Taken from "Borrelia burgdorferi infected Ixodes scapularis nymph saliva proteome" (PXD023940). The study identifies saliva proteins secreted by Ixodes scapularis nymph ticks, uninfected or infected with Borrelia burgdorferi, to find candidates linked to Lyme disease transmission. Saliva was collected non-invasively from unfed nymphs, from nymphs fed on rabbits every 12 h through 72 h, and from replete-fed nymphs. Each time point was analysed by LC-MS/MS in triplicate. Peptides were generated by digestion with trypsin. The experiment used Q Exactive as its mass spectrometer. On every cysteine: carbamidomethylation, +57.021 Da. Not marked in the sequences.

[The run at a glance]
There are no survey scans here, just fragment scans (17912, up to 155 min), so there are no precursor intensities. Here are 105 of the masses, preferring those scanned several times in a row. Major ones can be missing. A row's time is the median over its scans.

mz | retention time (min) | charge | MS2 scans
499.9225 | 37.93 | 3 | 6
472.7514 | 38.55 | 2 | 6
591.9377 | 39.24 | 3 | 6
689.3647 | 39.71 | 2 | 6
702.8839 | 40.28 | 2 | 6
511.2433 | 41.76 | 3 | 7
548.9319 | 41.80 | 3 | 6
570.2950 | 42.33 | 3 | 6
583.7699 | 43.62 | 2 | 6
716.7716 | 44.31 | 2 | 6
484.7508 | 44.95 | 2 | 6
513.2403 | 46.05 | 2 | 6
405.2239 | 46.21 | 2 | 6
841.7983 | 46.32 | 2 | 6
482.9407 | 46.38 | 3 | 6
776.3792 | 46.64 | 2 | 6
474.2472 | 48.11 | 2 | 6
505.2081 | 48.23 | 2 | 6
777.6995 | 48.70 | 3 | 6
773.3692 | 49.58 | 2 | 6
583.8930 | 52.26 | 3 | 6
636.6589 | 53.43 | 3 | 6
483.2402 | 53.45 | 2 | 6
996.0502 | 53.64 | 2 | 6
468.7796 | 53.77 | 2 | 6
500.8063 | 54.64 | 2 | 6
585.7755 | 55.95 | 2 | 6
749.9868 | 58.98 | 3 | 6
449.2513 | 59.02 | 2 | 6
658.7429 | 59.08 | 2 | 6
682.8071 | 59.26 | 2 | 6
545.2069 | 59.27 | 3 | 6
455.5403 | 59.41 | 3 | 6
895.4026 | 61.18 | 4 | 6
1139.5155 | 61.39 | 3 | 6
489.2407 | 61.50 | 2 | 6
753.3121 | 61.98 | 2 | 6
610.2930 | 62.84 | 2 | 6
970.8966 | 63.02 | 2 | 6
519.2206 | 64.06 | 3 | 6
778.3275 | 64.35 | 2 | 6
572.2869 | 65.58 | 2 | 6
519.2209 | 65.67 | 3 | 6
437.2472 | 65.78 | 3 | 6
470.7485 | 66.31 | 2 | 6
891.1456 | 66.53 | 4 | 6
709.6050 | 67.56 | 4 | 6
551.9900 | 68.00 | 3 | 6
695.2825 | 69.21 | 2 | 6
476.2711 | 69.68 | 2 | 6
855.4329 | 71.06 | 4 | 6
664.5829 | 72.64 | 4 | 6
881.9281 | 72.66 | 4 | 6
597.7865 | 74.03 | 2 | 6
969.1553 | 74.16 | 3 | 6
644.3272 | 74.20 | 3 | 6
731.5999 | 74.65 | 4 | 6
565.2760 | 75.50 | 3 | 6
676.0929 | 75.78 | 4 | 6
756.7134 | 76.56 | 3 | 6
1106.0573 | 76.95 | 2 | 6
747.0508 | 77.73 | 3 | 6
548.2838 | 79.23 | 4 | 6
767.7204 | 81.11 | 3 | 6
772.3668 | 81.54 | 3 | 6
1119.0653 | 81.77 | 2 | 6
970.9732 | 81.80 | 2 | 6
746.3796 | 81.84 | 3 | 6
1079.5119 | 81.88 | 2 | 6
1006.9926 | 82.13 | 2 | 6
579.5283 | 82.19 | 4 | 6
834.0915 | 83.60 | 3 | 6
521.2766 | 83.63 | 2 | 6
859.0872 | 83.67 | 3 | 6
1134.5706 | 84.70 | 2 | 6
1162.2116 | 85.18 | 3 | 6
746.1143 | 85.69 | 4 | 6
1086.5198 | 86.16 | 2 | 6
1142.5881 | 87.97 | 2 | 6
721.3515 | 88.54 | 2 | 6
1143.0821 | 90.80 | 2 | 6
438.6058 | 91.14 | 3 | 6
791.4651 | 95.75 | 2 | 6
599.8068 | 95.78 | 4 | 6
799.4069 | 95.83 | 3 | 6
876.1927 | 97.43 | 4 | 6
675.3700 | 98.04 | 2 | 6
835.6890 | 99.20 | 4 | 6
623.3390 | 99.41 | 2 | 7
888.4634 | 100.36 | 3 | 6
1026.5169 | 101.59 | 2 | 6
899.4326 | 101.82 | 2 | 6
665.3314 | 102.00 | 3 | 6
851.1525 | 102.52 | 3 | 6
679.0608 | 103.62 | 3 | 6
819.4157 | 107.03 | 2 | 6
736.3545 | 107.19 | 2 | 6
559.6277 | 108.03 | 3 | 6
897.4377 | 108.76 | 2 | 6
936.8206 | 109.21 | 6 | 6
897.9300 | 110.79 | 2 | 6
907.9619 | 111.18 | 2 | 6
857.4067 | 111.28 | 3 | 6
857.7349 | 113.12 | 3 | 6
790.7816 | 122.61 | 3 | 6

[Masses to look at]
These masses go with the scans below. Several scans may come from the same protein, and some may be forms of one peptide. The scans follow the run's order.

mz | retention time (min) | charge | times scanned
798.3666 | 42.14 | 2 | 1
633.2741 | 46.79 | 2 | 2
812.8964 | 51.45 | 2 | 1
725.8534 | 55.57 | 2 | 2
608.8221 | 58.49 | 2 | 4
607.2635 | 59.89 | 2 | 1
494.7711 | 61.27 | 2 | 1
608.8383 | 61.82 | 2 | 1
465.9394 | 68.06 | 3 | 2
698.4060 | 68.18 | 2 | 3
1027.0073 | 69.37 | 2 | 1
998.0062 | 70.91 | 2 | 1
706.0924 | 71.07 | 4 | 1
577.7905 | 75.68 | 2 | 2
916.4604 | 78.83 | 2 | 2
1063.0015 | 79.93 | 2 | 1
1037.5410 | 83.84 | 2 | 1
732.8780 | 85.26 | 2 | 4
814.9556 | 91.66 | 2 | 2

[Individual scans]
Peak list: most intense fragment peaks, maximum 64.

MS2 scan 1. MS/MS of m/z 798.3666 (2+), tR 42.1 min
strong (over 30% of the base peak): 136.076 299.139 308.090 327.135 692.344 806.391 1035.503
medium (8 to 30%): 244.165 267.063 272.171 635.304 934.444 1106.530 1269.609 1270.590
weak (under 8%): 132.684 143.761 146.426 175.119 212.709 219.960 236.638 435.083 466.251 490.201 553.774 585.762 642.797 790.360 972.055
Possible peptides:
#1 YYYATQNPEGHPR (prob. 0.99)
Identified fragments:
imm. Y: 136.076
y1: 175.119
y2: 272.171
a2: 299.139
b2: 327.135
y4: 466.251
b3: 490.201
y10^2: 553.774
y11^2: 635.304
y6: 692.344
y7: 806.391
y8: 934.444
y9: 1035.503
y10: 1106.530
y11: 1269.609

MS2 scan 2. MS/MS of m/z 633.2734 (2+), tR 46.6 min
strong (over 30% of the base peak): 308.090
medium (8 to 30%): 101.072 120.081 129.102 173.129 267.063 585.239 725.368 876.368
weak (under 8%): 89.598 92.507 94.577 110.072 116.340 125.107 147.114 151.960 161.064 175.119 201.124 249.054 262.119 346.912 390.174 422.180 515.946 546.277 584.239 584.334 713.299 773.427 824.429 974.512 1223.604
Possible peptides:
#1 FNQYQYSCR (prob. 0.99)
Identified fragments:
imm. Q: 101.072
imm. F: 120.081
y1: 175.119
b2: 262.119
b3: 390.174
y3: 422.180
y4: 585.239
y5: 713.299
y6: 876.368

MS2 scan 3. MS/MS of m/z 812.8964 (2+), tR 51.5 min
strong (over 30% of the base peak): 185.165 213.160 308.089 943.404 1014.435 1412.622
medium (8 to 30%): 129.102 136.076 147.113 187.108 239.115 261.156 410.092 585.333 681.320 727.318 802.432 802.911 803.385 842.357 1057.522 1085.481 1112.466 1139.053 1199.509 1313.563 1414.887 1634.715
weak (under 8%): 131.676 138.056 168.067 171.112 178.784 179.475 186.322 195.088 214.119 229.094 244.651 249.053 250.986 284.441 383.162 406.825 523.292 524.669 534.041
Possible peptides:
#1 LVVNNAATDYDTSNK (prob. 0.99)
Identified fragments:
y1-H2O: 129.102
imm. Y: 136.076
y1: 147.113
a2: 185.165
b2: 213.160
VN internal: 214.119
NN internal: 229.094
y2: 261.156
b5-NH3: 523.292
y6: 727.318
y7: 842.357
y8: 943.404
y9: 1014.435
y10: 1085.481
y11: 1199.509
y12: 1313.563
y13: 1412.622

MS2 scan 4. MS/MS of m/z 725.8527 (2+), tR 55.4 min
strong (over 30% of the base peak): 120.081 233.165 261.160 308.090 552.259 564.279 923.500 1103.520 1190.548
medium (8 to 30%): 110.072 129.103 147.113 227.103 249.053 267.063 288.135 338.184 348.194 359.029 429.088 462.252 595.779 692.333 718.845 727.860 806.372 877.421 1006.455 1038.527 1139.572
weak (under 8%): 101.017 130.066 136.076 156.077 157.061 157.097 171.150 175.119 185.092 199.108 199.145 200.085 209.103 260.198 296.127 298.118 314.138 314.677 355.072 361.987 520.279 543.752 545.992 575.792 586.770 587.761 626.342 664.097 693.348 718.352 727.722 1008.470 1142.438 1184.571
Possible peptides:
#1 FISPEANQPEYR (prob. 0.99)
Identified fragments:
imm. F: 120.081
imm. Y: 136.076
SP-CO internal: 157.097
y1: 175.119
SP internal: 185.092
PE-CO internal: 199.108
PE internal: 227.103
a2: 233.165
b2: 261.160
SPE-H2O internal: 296.127
SPE internal: 314.138
y2: 338.184
b3: 348.194
y9-NH3^2: 543.752
y9^2: 552.259
y4: 564.279
y10-H2O^2: 586.770
y10^2: 595.779
y5: 692.333
y6: 806.372
y7: 877.421
y8: 1006.455
y9: 1103.520
y10: 1190.548

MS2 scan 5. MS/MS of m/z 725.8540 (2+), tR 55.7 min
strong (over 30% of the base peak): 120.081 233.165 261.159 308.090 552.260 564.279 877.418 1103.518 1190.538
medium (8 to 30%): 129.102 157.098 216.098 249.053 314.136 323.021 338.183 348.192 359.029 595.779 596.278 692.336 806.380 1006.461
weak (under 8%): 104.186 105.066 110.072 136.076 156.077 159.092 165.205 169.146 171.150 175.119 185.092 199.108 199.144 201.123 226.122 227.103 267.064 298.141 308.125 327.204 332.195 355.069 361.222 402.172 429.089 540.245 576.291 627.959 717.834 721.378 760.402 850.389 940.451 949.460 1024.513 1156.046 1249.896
The same precursor as scan 4 and at about the same time. Recurring here: that scan's y5, y6, y7, y8, y9, y9^2, y10 and y10^2.
Possible peptides:
#1 FISPEANQPEYR (prob. 0.99)
Identified fragments:
imm. F: 120.081
imm. Y: 136.076
SP-CO internal: 157.098
y1: 175.119
SP internal: 185.092
PE-CO internal: 199.108
IS internal: 201.123
PE internal: 227.103
a2: 233.165
b2: 261.159
PEA internal: 298.141
SPE internal: 314.136
y2: 338.183
b3: 348.192
PEANQ internal: 540.245
y9^2: 552.260
y4: 564.279
y10^2: 595.779
y10^2 13C: 596.278
y5: 692.336
y6: 806.380
y7: 877.418
y8: 1006.461
y9: 1103.518
y10: 1190.538

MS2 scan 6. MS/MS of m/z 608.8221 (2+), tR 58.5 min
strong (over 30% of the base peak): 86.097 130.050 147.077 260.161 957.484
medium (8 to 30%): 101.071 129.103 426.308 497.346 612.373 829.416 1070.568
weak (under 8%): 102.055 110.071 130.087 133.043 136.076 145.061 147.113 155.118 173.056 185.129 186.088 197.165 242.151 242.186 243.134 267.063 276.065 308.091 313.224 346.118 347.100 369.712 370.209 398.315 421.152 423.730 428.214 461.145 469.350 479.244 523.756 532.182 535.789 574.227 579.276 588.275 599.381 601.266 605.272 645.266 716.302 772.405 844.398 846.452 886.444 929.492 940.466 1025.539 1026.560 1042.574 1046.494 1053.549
Possible peptides:
#1 KLAIADCGQLQ (prob. 0.99)
Identified fragments:
imm. L/I: 86.097
imm. Q: 101.071
y1-NH3: 130.050
imm. C(cam): 133.043
y1: 147.077
LA internal: 185.129
GQ internal: 186.088
y2-H2O: 242.151
b2: 242.186
y2-NH3: 243.134
y2: 260.161
DC internal: 276.065
b3: 313.224
CGQ internal: 346.118
ADC internal: 347.100
y3-H2O: 370.209
a4: 398.315
b4: 426.308
y4-NH3: 428.214
DCGQ internal: 461.145
a5: 469.350
b9^2: 479.244
b5: 497.346
b10^2: 535.789
y5: 605.272
b6: 612.373
b7: 772.405
a9: 929.492
b9-NH3: 940.466
b9: 957.484
a10: 1042.574
b10-NH3: 1053.549
b10: 1070.568

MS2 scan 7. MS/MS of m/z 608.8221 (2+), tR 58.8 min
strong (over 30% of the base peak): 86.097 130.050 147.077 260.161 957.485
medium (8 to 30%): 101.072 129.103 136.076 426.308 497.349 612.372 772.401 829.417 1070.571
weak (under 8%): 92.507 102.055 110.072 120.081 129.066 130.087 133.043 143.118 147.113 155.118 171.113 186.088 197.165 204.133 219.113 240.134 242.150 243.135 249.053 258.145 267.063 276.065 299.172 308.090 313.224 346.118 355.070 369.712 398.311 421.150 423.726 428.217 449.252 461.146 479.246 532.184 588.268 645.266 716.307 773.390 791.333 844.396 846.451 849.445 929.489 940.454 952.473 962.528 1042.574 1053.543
Same precursor as scan 6 and at about the same time. Shared peaks include that scan's b5, b6, b7, b9, b9^2, b10, y1 and y2.
Possible peptides:
#1 KLAIADCGQLQ (prob. 0.99)
Identified fragments:
imm. L/I: 86.097
imm. Q: 101.072
y1-H2O: 129.066
y1-NH3: 130.050
imm. C(cam): 133.043
y1: 147.077
GQ internal: 186.088
y2-H2O: 242.150
y2-NH3: 243.135
y2: 260.161
DC internal: 276.065
GQL internal: 299.172
b3: 313.224
CGQ internal: 346.118
a4: 398.311
b4: 426.308
y4-NH3: 428.217
DCGQ internal: 461.146
b9^2: 479.246
b5: 497.349
b6: 612.372
b7: 772.401
y7: 791.333
a9: 929.489
b9-NH3: 940.454
b9: 957.485
a10: 1042.574
b10-NH3: 1053.543
b10: 1070.571

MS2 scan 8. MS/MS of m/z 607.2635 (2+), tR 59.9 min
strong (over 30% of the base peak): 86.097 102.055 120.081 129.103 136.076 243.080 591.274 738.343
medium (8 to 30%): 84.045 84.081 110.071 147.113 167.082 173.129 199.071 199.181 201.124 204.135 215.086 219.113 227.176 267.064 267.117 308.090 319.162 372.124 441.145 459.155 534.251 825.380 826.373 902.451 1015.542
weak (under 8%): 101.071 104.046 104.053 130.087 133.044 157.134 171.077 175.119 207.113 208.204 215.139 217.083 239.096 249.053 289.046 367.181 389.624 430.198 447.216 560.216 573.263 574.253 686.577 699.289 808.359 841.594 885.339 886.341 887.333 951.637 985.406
Possible peptides:
#1 QMESFGSQN[+0.9840]GK (prob. 0.99)
Identified fragments:
imm. E-H2O: 84.045
imm. K-NH3: 84.081
a1: 101.071
imm. E: 102.055
imm. M: 104.053
imm. F: 120.081
y1-H2O: 129.103
y1-NH3: 130.087
y1: 147.113
ES-H2O internal: 199.071
y2: 204.135
ES internal: 217.083
b2-NH3: 243.080
y3: 319.162
b3-NH3: 372.124
y4-NH3: 430.198
y4: 447.216
b4-NH3: 459.155
y5: 534.251
y6-H2O: 573.263
y6-NH3: 574.253
y6: 591.274
y7: 738.343
y8: 825.380

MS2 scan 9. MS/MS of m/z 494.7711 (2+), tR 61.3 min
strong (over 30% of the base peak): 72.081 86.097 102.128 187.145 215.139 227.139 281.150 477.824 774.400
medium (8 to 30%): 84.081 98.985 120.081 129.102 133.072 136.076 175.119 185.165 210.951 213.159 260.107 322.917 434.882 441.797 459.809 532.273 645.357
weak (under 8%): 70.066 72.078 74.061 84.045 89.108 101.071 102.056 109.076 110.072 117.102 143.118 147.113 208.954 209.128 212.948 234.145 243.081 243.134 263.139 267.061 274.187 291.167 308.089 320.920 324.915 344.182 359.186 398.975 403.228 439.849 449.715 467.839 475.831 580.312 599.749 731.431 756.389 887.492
Possible peptides:
#1 TLELEEVR (prob. 0.98)
Identified fragments:
imm. V: 72.081
a1: 74.061
imm. E-H2O: 84.045
imm. L/I: 86.097
imm. E: 102.056
y1: 175.119
a2: 187.145
b2: 215.139
LE internal: 243.134
y2: 274.187
b3: 344.182
y3: 403.228
y4: 532.273
y5: 645.357
y6-H2O: 756.389
y6: 774.400
y7: 887.492

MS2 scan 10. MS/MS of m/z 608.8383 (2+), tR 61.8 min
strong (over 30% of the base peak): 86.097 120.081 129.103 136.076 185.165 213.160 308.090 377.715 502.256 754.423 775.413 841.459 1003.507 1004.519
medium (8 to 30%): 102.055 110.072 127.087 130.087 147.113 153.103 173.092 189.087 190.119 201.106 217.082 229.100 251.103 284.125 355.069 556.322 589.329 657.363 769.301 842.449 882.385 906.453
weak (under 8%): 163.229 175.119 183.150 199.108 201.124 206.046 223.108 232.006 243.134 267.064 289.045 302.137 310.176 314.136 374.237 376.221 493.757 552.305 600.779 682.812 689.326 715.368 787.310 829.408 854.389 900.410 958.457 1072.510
Possible peptides:
#1 LVYSPTGPLNR (prob. 0.99)
Identified fragments:
imm. L/I: 86.097
imm. Y: 136.076
y1: 175.119
a2: 185.165
PT internal: 199.108
b2: 213.160
YS-CO internal: 223.108
YS internal: 251.103
b3: 376.221
y7^2: 377.715
y9-H2O^2: 493.757
y5: 556.322
y6: 657.363
y7: 754.423
y8: 841.459
y9: 1004.519

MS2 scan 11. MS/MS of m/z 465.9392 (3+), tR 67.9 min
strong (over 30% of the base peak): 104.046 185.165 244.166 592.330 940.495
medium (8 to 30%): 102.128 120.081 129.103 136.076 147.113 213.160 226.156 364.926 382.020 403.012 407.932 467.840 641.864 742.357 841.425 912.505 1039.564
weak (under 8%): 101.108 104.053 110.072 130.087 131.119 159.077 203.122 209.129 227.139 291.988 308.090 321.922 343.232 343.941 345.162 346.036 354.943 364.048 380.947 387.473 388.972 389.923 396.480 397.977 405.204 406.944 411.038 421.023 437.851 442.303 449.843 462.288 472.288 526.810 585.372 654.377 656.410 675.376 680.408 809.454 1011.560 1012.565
Possible peptides:
#1 IVMELRPDVVPK (prob. 0.99)
Identified fragments:
imm. K: 101.108
imm. M: 104.053
y1-H2O: 129.103
y1-NH3: 130.087
y1: 147.113
a2: 185.165
b2: 213.160
y2-H2O: 226.156
y2-NH3: 227.139
y2: 244.166
y3: 343.232
y4: 442.303
y8^2: 462.288
y9^2: 526.810
y10^2: 592.330
y11^2: 641.864
y6: 654.377

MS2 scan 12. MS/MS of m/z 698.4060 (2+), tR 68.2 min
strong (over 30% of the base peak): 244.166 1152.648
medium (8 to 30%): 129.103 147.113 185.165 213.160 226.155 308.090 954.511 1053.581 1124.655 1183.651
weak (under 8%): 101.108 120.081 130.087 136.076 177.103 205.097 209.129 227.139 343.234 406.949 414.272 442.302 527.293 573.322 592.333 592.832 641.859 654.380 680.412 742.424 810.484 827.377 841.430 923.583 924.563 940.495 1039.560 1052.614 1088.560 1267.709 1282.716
The same neutral mass as scan 11, in a different charge state and at about the same time. Shared peaks include scan 11's b2, y1, y2, y3, y4, y6, y10^2 and y11^2.
Possible peptides:
#1 IVMELRPDVVPK (prob. 0.99)
Identified fragments:
imm. K: 101.108
y1-H2O: 129.103
y1-NH3: 130.087
y1: 147.113
a2: 185.165
b2: 213.160
y2-H2O: 226.155
y2-NH3: 227.139
y2: 244.166
y3: 343.234
y4: 442.302
b9^2: 527.293
y10^2: 592.333
y10^2 13C: 592.832
y11^2: 641.859
y6: 654.380
b6: 742.424
y7: 810.484
b8: 954.511
y9: 1052.614
b9: 1053.581
a10: 1124.655
b10: 1152.648
y10: 1183.651
y11: 1282.716

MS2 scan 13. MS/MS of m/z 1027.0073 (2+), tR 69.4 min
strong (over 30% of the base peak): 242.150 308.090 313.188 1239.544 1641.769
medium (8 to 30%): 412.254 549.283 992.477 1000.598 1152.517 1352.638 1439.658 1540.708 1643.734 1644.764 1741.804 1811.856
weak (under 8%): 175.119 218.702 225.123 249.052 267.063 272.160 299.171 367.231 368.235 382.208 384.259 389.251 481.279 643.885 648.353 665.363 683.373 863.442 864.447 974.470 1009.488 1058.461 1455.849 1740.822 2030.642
Possible peptides:
#1 LQAVTTSLSCENTVCTLR (prob. 0.99)
Identified fragments:
y1: 175.119
b2-NH3: 225.123
b2: 242.150
AVT internal: 272.160
QAV internal: 299.171
b3: 313.188
a4: 384.259
y3: 389.251
b4: 412.254
y4: 549.283
y5: 648.353
b7-H2O: 683.373
y7: 863.442
y7 13C: 864.447
y8-H2O: 974.470
y8: 992.477
y9: 1152.517
y10: 1239.544
y11: 1352.638
y12: 1439.658
y13: 1540.708
y14: 1641.769
y15: 1740.822
y16: 1811.856

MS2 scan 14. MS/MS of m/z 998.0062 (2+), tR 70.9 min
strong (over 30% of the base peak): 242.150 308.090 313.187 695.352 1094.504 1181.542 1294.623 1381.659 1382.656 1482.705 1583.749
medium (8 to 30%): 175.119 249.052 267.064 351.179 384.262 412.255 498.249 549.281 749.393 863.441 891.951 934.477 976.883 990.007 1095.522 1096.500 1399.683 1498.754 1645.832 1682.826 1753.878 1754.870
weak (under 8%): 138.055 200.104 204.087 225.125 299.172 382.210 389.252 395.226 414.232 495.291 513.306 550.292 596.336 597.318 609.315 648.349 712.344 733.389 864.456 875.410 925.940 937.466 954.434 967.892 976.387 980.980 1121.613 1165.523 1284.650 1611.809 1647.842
Possible peptides:
#1 LQAVTTSLSCANTVCTLR (prob. 0.99)
Identified fragments:
y1: 175.119
QA internal: 200.104
b2-NH3: 225.125
b2: 242.150
QAV internal: 299.172
b3: 313.187
a4: 384.262
y3: 389.252
b4-NH3: 395.226
b4: 412.255
b5-H2O: 495.291
b5: 513.306
y4: 549.281
b6-H2O: 596.336
b6-NH3: 597.318
y5: 648.349
y6: 749.393
y7: 863.441
y8: 934.477
y9: 1094.504
y10: 1181.542
y11: 1294.623
y12: 1381.659
y12 13C: 1382.656
y13: 1482.705
y14: 1583.749
y15: 1682.826
y16: 1753.878
y16 13C: 1754.870
Looks chimeric with: VNHFVDYFQLTNNKEK [z=2] - b3 351.179, b4 498.249, b6 712.344, y6 733.389, b7 875.410, y11 1399.683, y12 1498.754, y13 1645.832

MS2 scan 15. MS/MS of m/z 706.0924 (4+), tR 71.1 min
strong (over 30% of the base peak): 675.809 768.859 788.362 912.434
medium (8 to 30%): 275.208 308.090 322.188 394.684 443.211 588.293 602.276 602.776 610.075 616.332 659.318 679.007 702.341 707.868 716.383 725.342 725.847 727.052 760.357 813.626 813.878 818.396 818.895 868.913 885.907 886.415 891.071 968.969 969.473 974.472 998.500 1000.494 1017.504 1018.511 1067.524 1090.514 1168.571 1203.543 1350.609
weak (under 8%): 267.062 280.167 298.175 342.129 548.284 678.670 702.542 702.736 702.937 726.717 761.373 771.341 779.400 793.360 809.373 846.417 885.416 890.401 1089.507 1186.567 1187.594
Possible peptides:
#1 KLCEQEPLSTVSVFNDEEKHEFR (prob. 0.99)
Identified fragments:
PLS-H2O internal: 280.167
PLS internal: 298.175
y2: 322.188
b6^2: 394.684
b7^2: 443.211
y4: 588.293
y9^2: 602.276
y9^2 13C: 602.776
b5: 659.318
y10^2: 675.809
y17^3: 678.670
y17^3 13C: 679.007
y5: 716.383
y11^2: 725.342
y11^2 13C: 725.847
y12^2: 768.859
b6-NH3: 771.341
b6: 788.362
y13^2: 818.396
y13^2 13C: 818.895
y14^2: 868.913
b7: 885.416
y15^2: 912.434
y16^2: 968.969
y16^2 13C: 969.473
y7: 974.472
b8: 998.500
y17^2: 1017.504
b9-H2O: 1067.524
y8: 1089.507
y8 13C: 1090.514
b10-H2O: 1168.571
b10: 1186.567
y9: 1203.543
y10: 1350.609

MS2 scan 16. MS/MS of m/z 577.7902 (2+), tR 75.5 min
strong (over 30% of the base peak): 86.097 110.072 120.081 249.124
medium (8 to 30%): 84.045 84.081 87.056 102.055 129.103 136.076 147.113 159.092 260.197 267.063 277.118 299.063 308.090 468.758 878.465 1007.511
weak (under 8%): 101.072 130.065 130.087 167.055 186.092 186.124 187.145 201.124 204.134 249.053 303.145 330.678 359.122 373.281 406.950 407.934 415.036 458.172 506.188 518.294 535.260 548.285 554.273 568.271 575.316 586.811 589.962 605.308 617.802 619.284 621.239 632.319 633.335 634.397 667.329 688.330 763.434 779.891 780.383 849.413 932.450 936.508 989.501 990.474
Possible peptides:
#1 FEDENFILK (prob. 0.85)
#2 FEDENFLLK (prob. 0.15)
The sequence fits with Ile and with Leu.
Identified fragments (top candidate):
imm. E-H2O: 84.045
imm. K-NH3: 84.081
imm. L/I: 86.097
imm. N: 87.056
imm. E: 102.055
imm. F: 120.081
y1-H2O: 129.103
y1-NH3: 130.087
y1: 147.113
a2: 249.124
y2: 260.197
b2: 277.118
DEN internal: 359.122
y3: 373.281
DENF internal: 506.188
y5: 634.397
y6: 763.434
y7: 878.465
y8-H2O: 989.501
y8: 1007.511

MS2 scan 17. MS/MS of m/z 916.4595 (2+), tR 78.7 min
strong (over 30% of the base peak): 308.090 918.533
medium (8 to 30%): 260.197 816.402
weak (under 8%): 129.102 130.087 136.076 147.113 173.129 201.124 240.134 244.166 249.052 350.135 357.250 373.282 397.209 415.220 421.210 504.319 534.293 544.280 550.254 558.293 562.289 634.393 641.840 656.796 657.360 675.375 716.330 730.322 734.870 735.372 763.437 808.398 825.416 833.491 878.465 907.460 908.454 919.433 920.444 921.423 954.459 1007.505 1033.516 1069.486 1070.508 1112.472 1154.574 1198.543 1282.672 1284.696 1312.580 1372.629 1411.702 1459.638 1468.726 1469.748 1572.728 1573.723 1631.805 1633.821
Against scan 16, the neutral mass is about 677.34 Da heavier. Shared peaks include that scan's y1, y2, y3, y5, y6, y7 and y8. Shifted by that mass: scan 16's b2 to 954.459 (b8 here).
Possible peptides:
#1 SIYGEKFEDENFILK (prob. 0.85)
#2 SIYGEKFEDENFLLK (prob. 0.15)
The sequence fits with Ile and with Leu.
Identified fragments (top candidate):
y1-H2O: 129.102
y1-NH3: 130.087
imm. Y: 136.076
y1: 147.113
a2: 173.129
b2: 201.124
y2: 260.197
YGE internal: 350.135
y3: 373.282
b4: 421.210
b5: 550.254
y5: 634.393
y10^2: 641.840
b11^2: 656.796
b12^2: 730.322
y12^2: 734.870
y12^2 13C: 735.372
y6: 763.437
b7-NH3: 808.398
y13^2: 816.402
b7: 825.416
y7: 878.465
precursor-H2O^2: 907.460
b8: 954.459
y8: 1007.505
b9: 1069.486
y9: 1154.574
y10: 1282.672
b11: 1312.580
y11: 1411.702
b12: 1459.638
y12: 1468.726
b13: 1572.728
b13 13C: 1573.723
y13: 1631.805

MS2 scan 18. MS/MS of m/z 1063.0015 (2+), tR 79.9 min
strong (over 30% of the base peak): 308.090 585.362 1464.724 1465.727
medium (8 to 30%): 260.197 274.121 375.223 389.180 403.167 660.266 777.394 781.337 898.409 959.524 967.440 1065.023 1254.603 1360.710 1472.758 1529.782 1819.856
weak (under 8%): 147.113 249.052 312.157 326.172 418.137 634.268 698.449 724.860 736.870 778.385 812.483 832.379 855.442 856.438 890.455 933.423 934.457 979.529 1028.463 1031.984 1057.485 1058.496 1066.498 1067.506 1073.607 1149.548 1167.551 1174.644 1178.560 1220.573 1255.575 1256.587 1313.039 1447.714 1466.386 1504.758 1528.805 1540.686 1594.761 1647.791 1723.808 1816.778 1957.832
Possible peptides:
#1 LCEQEPLSTVSVFNDEEK selected as M+1 (prob. 0.99)
Identified fragments:
y1: 147.113
b2: 274.121
b3: 403.167
CEQ internal: 418.137
y5: 634.268
b5: 660.266
y6: 781.337
y8: 967.440
b9: 1058.496
y9: 1066.498
y9 13C: 1067.506
y10-H2O: 1149.548
y10: 1167.551
y11: 1254.603
y13-NH3: 1447.714
y13: 1464.724
y13 13C: 1465.727

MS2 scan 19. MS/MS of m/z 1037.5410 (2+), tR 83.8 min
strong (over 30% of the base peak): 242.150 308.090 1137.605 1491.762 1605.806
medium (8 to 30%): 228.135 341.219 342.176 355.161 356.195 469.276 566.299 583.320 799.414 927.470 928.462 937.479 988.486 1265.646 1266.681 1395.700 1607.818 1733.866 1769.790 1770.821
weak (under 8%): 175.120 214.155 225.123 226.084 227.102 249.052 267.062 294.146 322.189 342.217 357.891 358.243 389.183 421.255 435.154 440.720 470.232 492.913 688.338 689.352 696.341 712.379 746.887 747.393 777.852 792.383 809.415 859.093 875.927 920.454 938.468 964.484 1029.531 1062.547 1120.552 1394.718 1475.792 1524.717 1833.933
Possible peptides:
#1 LQVQNPEQPLQSSGFVFR (prob. 0.99)
Identified fragments:
y1: 175.120
a2: 214.155
b2-NH3: 225.123
PE internal: 227.102
QV internal: 228.135
b2: 242.150
y2: 322.189
b3: 341.219
VQN internal: 342.176
PEQ internal: 355.161
QVQ internal: 356.195
y3: 421.255
b4: 469.276
b5-NH3: 566.299
b5: 583.320
y12-NH3^2: 689.352
y6: 712.379
b7-NH3: 792.383
y7: 799.414
b7: 809.415
b8-NH3: 920.454
y8: 927.470
b8: 937.479
y10: 1137.605
y12: 1394.718
y13: 1491.762
y14: 1605.806
y15: 1733.866

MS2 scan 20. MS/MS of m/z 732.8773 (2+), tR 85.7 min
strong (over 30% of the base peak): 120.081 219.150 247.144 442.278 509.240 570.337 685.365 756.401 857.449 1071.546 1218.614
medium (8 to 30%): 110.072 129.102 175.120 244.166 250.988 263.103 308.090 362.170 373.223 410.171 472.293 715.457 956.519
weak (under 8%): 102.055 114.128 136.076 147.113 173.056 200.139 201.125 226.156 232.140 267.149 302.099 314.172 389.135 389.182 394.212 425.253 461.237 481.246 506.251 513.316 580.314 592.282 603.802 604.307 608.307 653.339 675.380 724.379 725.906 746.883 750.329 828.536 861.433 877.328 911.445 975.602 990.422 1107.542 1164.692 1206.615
Possible peptides:
#1 VFFDVTADGAPLGR (prob. 0.99)
Identified fragments:
imm. F: 120.081
DG internal: 173.056
y1: 175.120
VT internal: 201.125
a2: 219.150
y2: 232.140
b2: 247.144
FD internal: 263.103
FDV internal: 362.170
b3: 394.212
FFD internal: 410.171
y4-NH3: 425.253
y4: 442.278
a4: 481.246
b4: 509.240
y5: 513.316
y6: 570.337
a5: 580.314
b5: 608.307
y7: 685.365
y8: 756.401
y9: 857.449
y10: 956.519
y11: 1071.546
y12: 1218.614

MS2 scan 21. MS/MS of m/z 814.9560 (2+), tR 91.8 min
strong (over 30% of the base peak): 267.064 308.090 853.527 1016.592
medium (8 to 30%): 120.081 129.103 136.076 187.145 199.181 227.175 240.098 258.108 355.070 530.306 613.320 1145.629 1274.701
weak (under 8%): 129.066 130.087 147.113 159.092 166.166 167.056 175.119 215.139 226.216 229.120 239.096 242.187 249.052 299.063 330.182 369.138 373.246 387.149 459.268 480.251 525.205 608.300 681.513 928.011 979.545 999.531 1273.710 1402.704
Possible peptides:
#1 LLEQEYPLLAAVNR (prob. 0.99)
Identified fragments:
imm. Y: 136.076
y1: 175.119
a2: 199.181
b2: 227.175
EQ-H2O internal: 240.098
EQ internal: 258.108
EQE-H2O internal: 369.138
EQE internal: 387.149
y4: 459.268
y5: 530.306
b5: 613.320
y8: 853.527
y9: 1016.592
y10: 1145.629

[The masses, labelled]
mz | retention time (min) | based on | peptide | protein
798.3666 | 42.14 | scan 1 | YYYATQNPEGHPR | Hemelipoglycoprotein, putative (B7QIL0)
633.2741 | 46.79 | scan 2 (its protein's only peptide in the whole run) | FNQYQYSCR | MUC5AC protein, putative (B7P5B1) (rests on one peptide)
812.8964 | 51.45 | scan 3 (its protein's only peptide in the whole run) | LVVNNAATDYDTSNK | Putative ribosomal protein (A0A4D5RM78) (rests on one peptide)
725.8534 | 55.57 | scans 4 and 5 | FISPEANQPEYR | Hemelipoglycoprotein, putative (B7QIL0)
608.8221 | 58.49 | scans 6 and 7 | KLAIADCGQLQ | Peptidyl-prolyl cis-trans isomerase (B7Q0J9)
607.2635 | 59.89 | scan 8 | QMESFGSQN[+0.9840]GK | Peptidyl-prolyl cis-trans isomerase (B7Q0J9)
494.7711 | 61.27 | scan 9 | TLELEEVR | Hemelipoglycoprotein, putative (B7QIL0)
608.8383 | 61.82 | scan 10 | LVYSPTGPLNR | Putative aminopeptidase (A0A4D5RLJ2)
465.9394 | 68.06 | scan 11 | IVMELRPDVVPK | Peptidyl-prolyl cis-trans isomerase (B7Q0J9)
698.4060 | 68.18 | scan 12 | IVMELRPDVVPK | Peptidyl-prolyl cis-trans isomerase (B7Q0J9)
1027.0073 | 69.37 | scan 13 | LQAVTTSLSCENTVCTLR | a variant or close relative of Ricinusin, putative (B7QMQ5)
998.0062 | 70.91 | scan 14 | LQAVTTSLSCANTVCTLR | Ricinusin, putative (B7QMQ5)
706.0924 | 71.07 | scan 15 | KLCEQEPLSTVSVFNDEEKHEFR | Ricinusin, putative (B7QMQ5)
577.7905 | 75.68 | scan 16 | FEDENFILK | Peptidyl-prolyl cis-trans isomerase (B7Q0J9)
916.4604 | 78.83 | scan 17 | SIYGEKFEDENFILK | Peptidyl-prolyl cis-trans isomerase (B7Q0J9)
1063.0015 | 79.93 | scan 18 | LCEQEPLSTVSVFNDEEK selected as M+1 | Ricinusin, putative (B7QMQ5)
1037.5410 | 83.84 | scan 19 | LQVQNPEQPLQSSGFVFR | Hemelipoglycoprotein, putative (B7QIL0)
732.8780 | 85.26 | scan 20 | VFFDVTADGAPLGR | Peptidyl-prolyl cis-trans isomerase (B7Q0J9)
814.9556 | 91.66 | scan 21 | LLEQEYPLLAAVNR | Putative aminopeptidase (A0A4D5RLJ2)

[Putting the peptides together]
- Scans 1, 4, 5, 9 and 19: 4 peptides of Hemelipoglycoprotein, putative (IscW_ISCW014675, B7QIL0). These scans cover residues 17-34, 243-250, 514-525 and 999-1011 of its 1517 residues.
- Scans 6, 7, 8, 11, 12, 16, 17 and 20: 6 peptides of Peptidyl-prolyl cis-trans isomerase (8034110, B7Q0J9). These scans cover residues 42-67, 113-127, 177-187 and 191-201 of its 201 residues.
- Scans 10 and 21: 2 peptides of Putative aminopeptidase (A0A4D5RLJ2). These scans cover residues 75-85 and 225-238 of its 521 residues.
- Scans 13, 14, 15 and 18: 4 peptides of Ricinusin, putative (IscW_ISCW023901, B7QMQ5) or of its close relatives.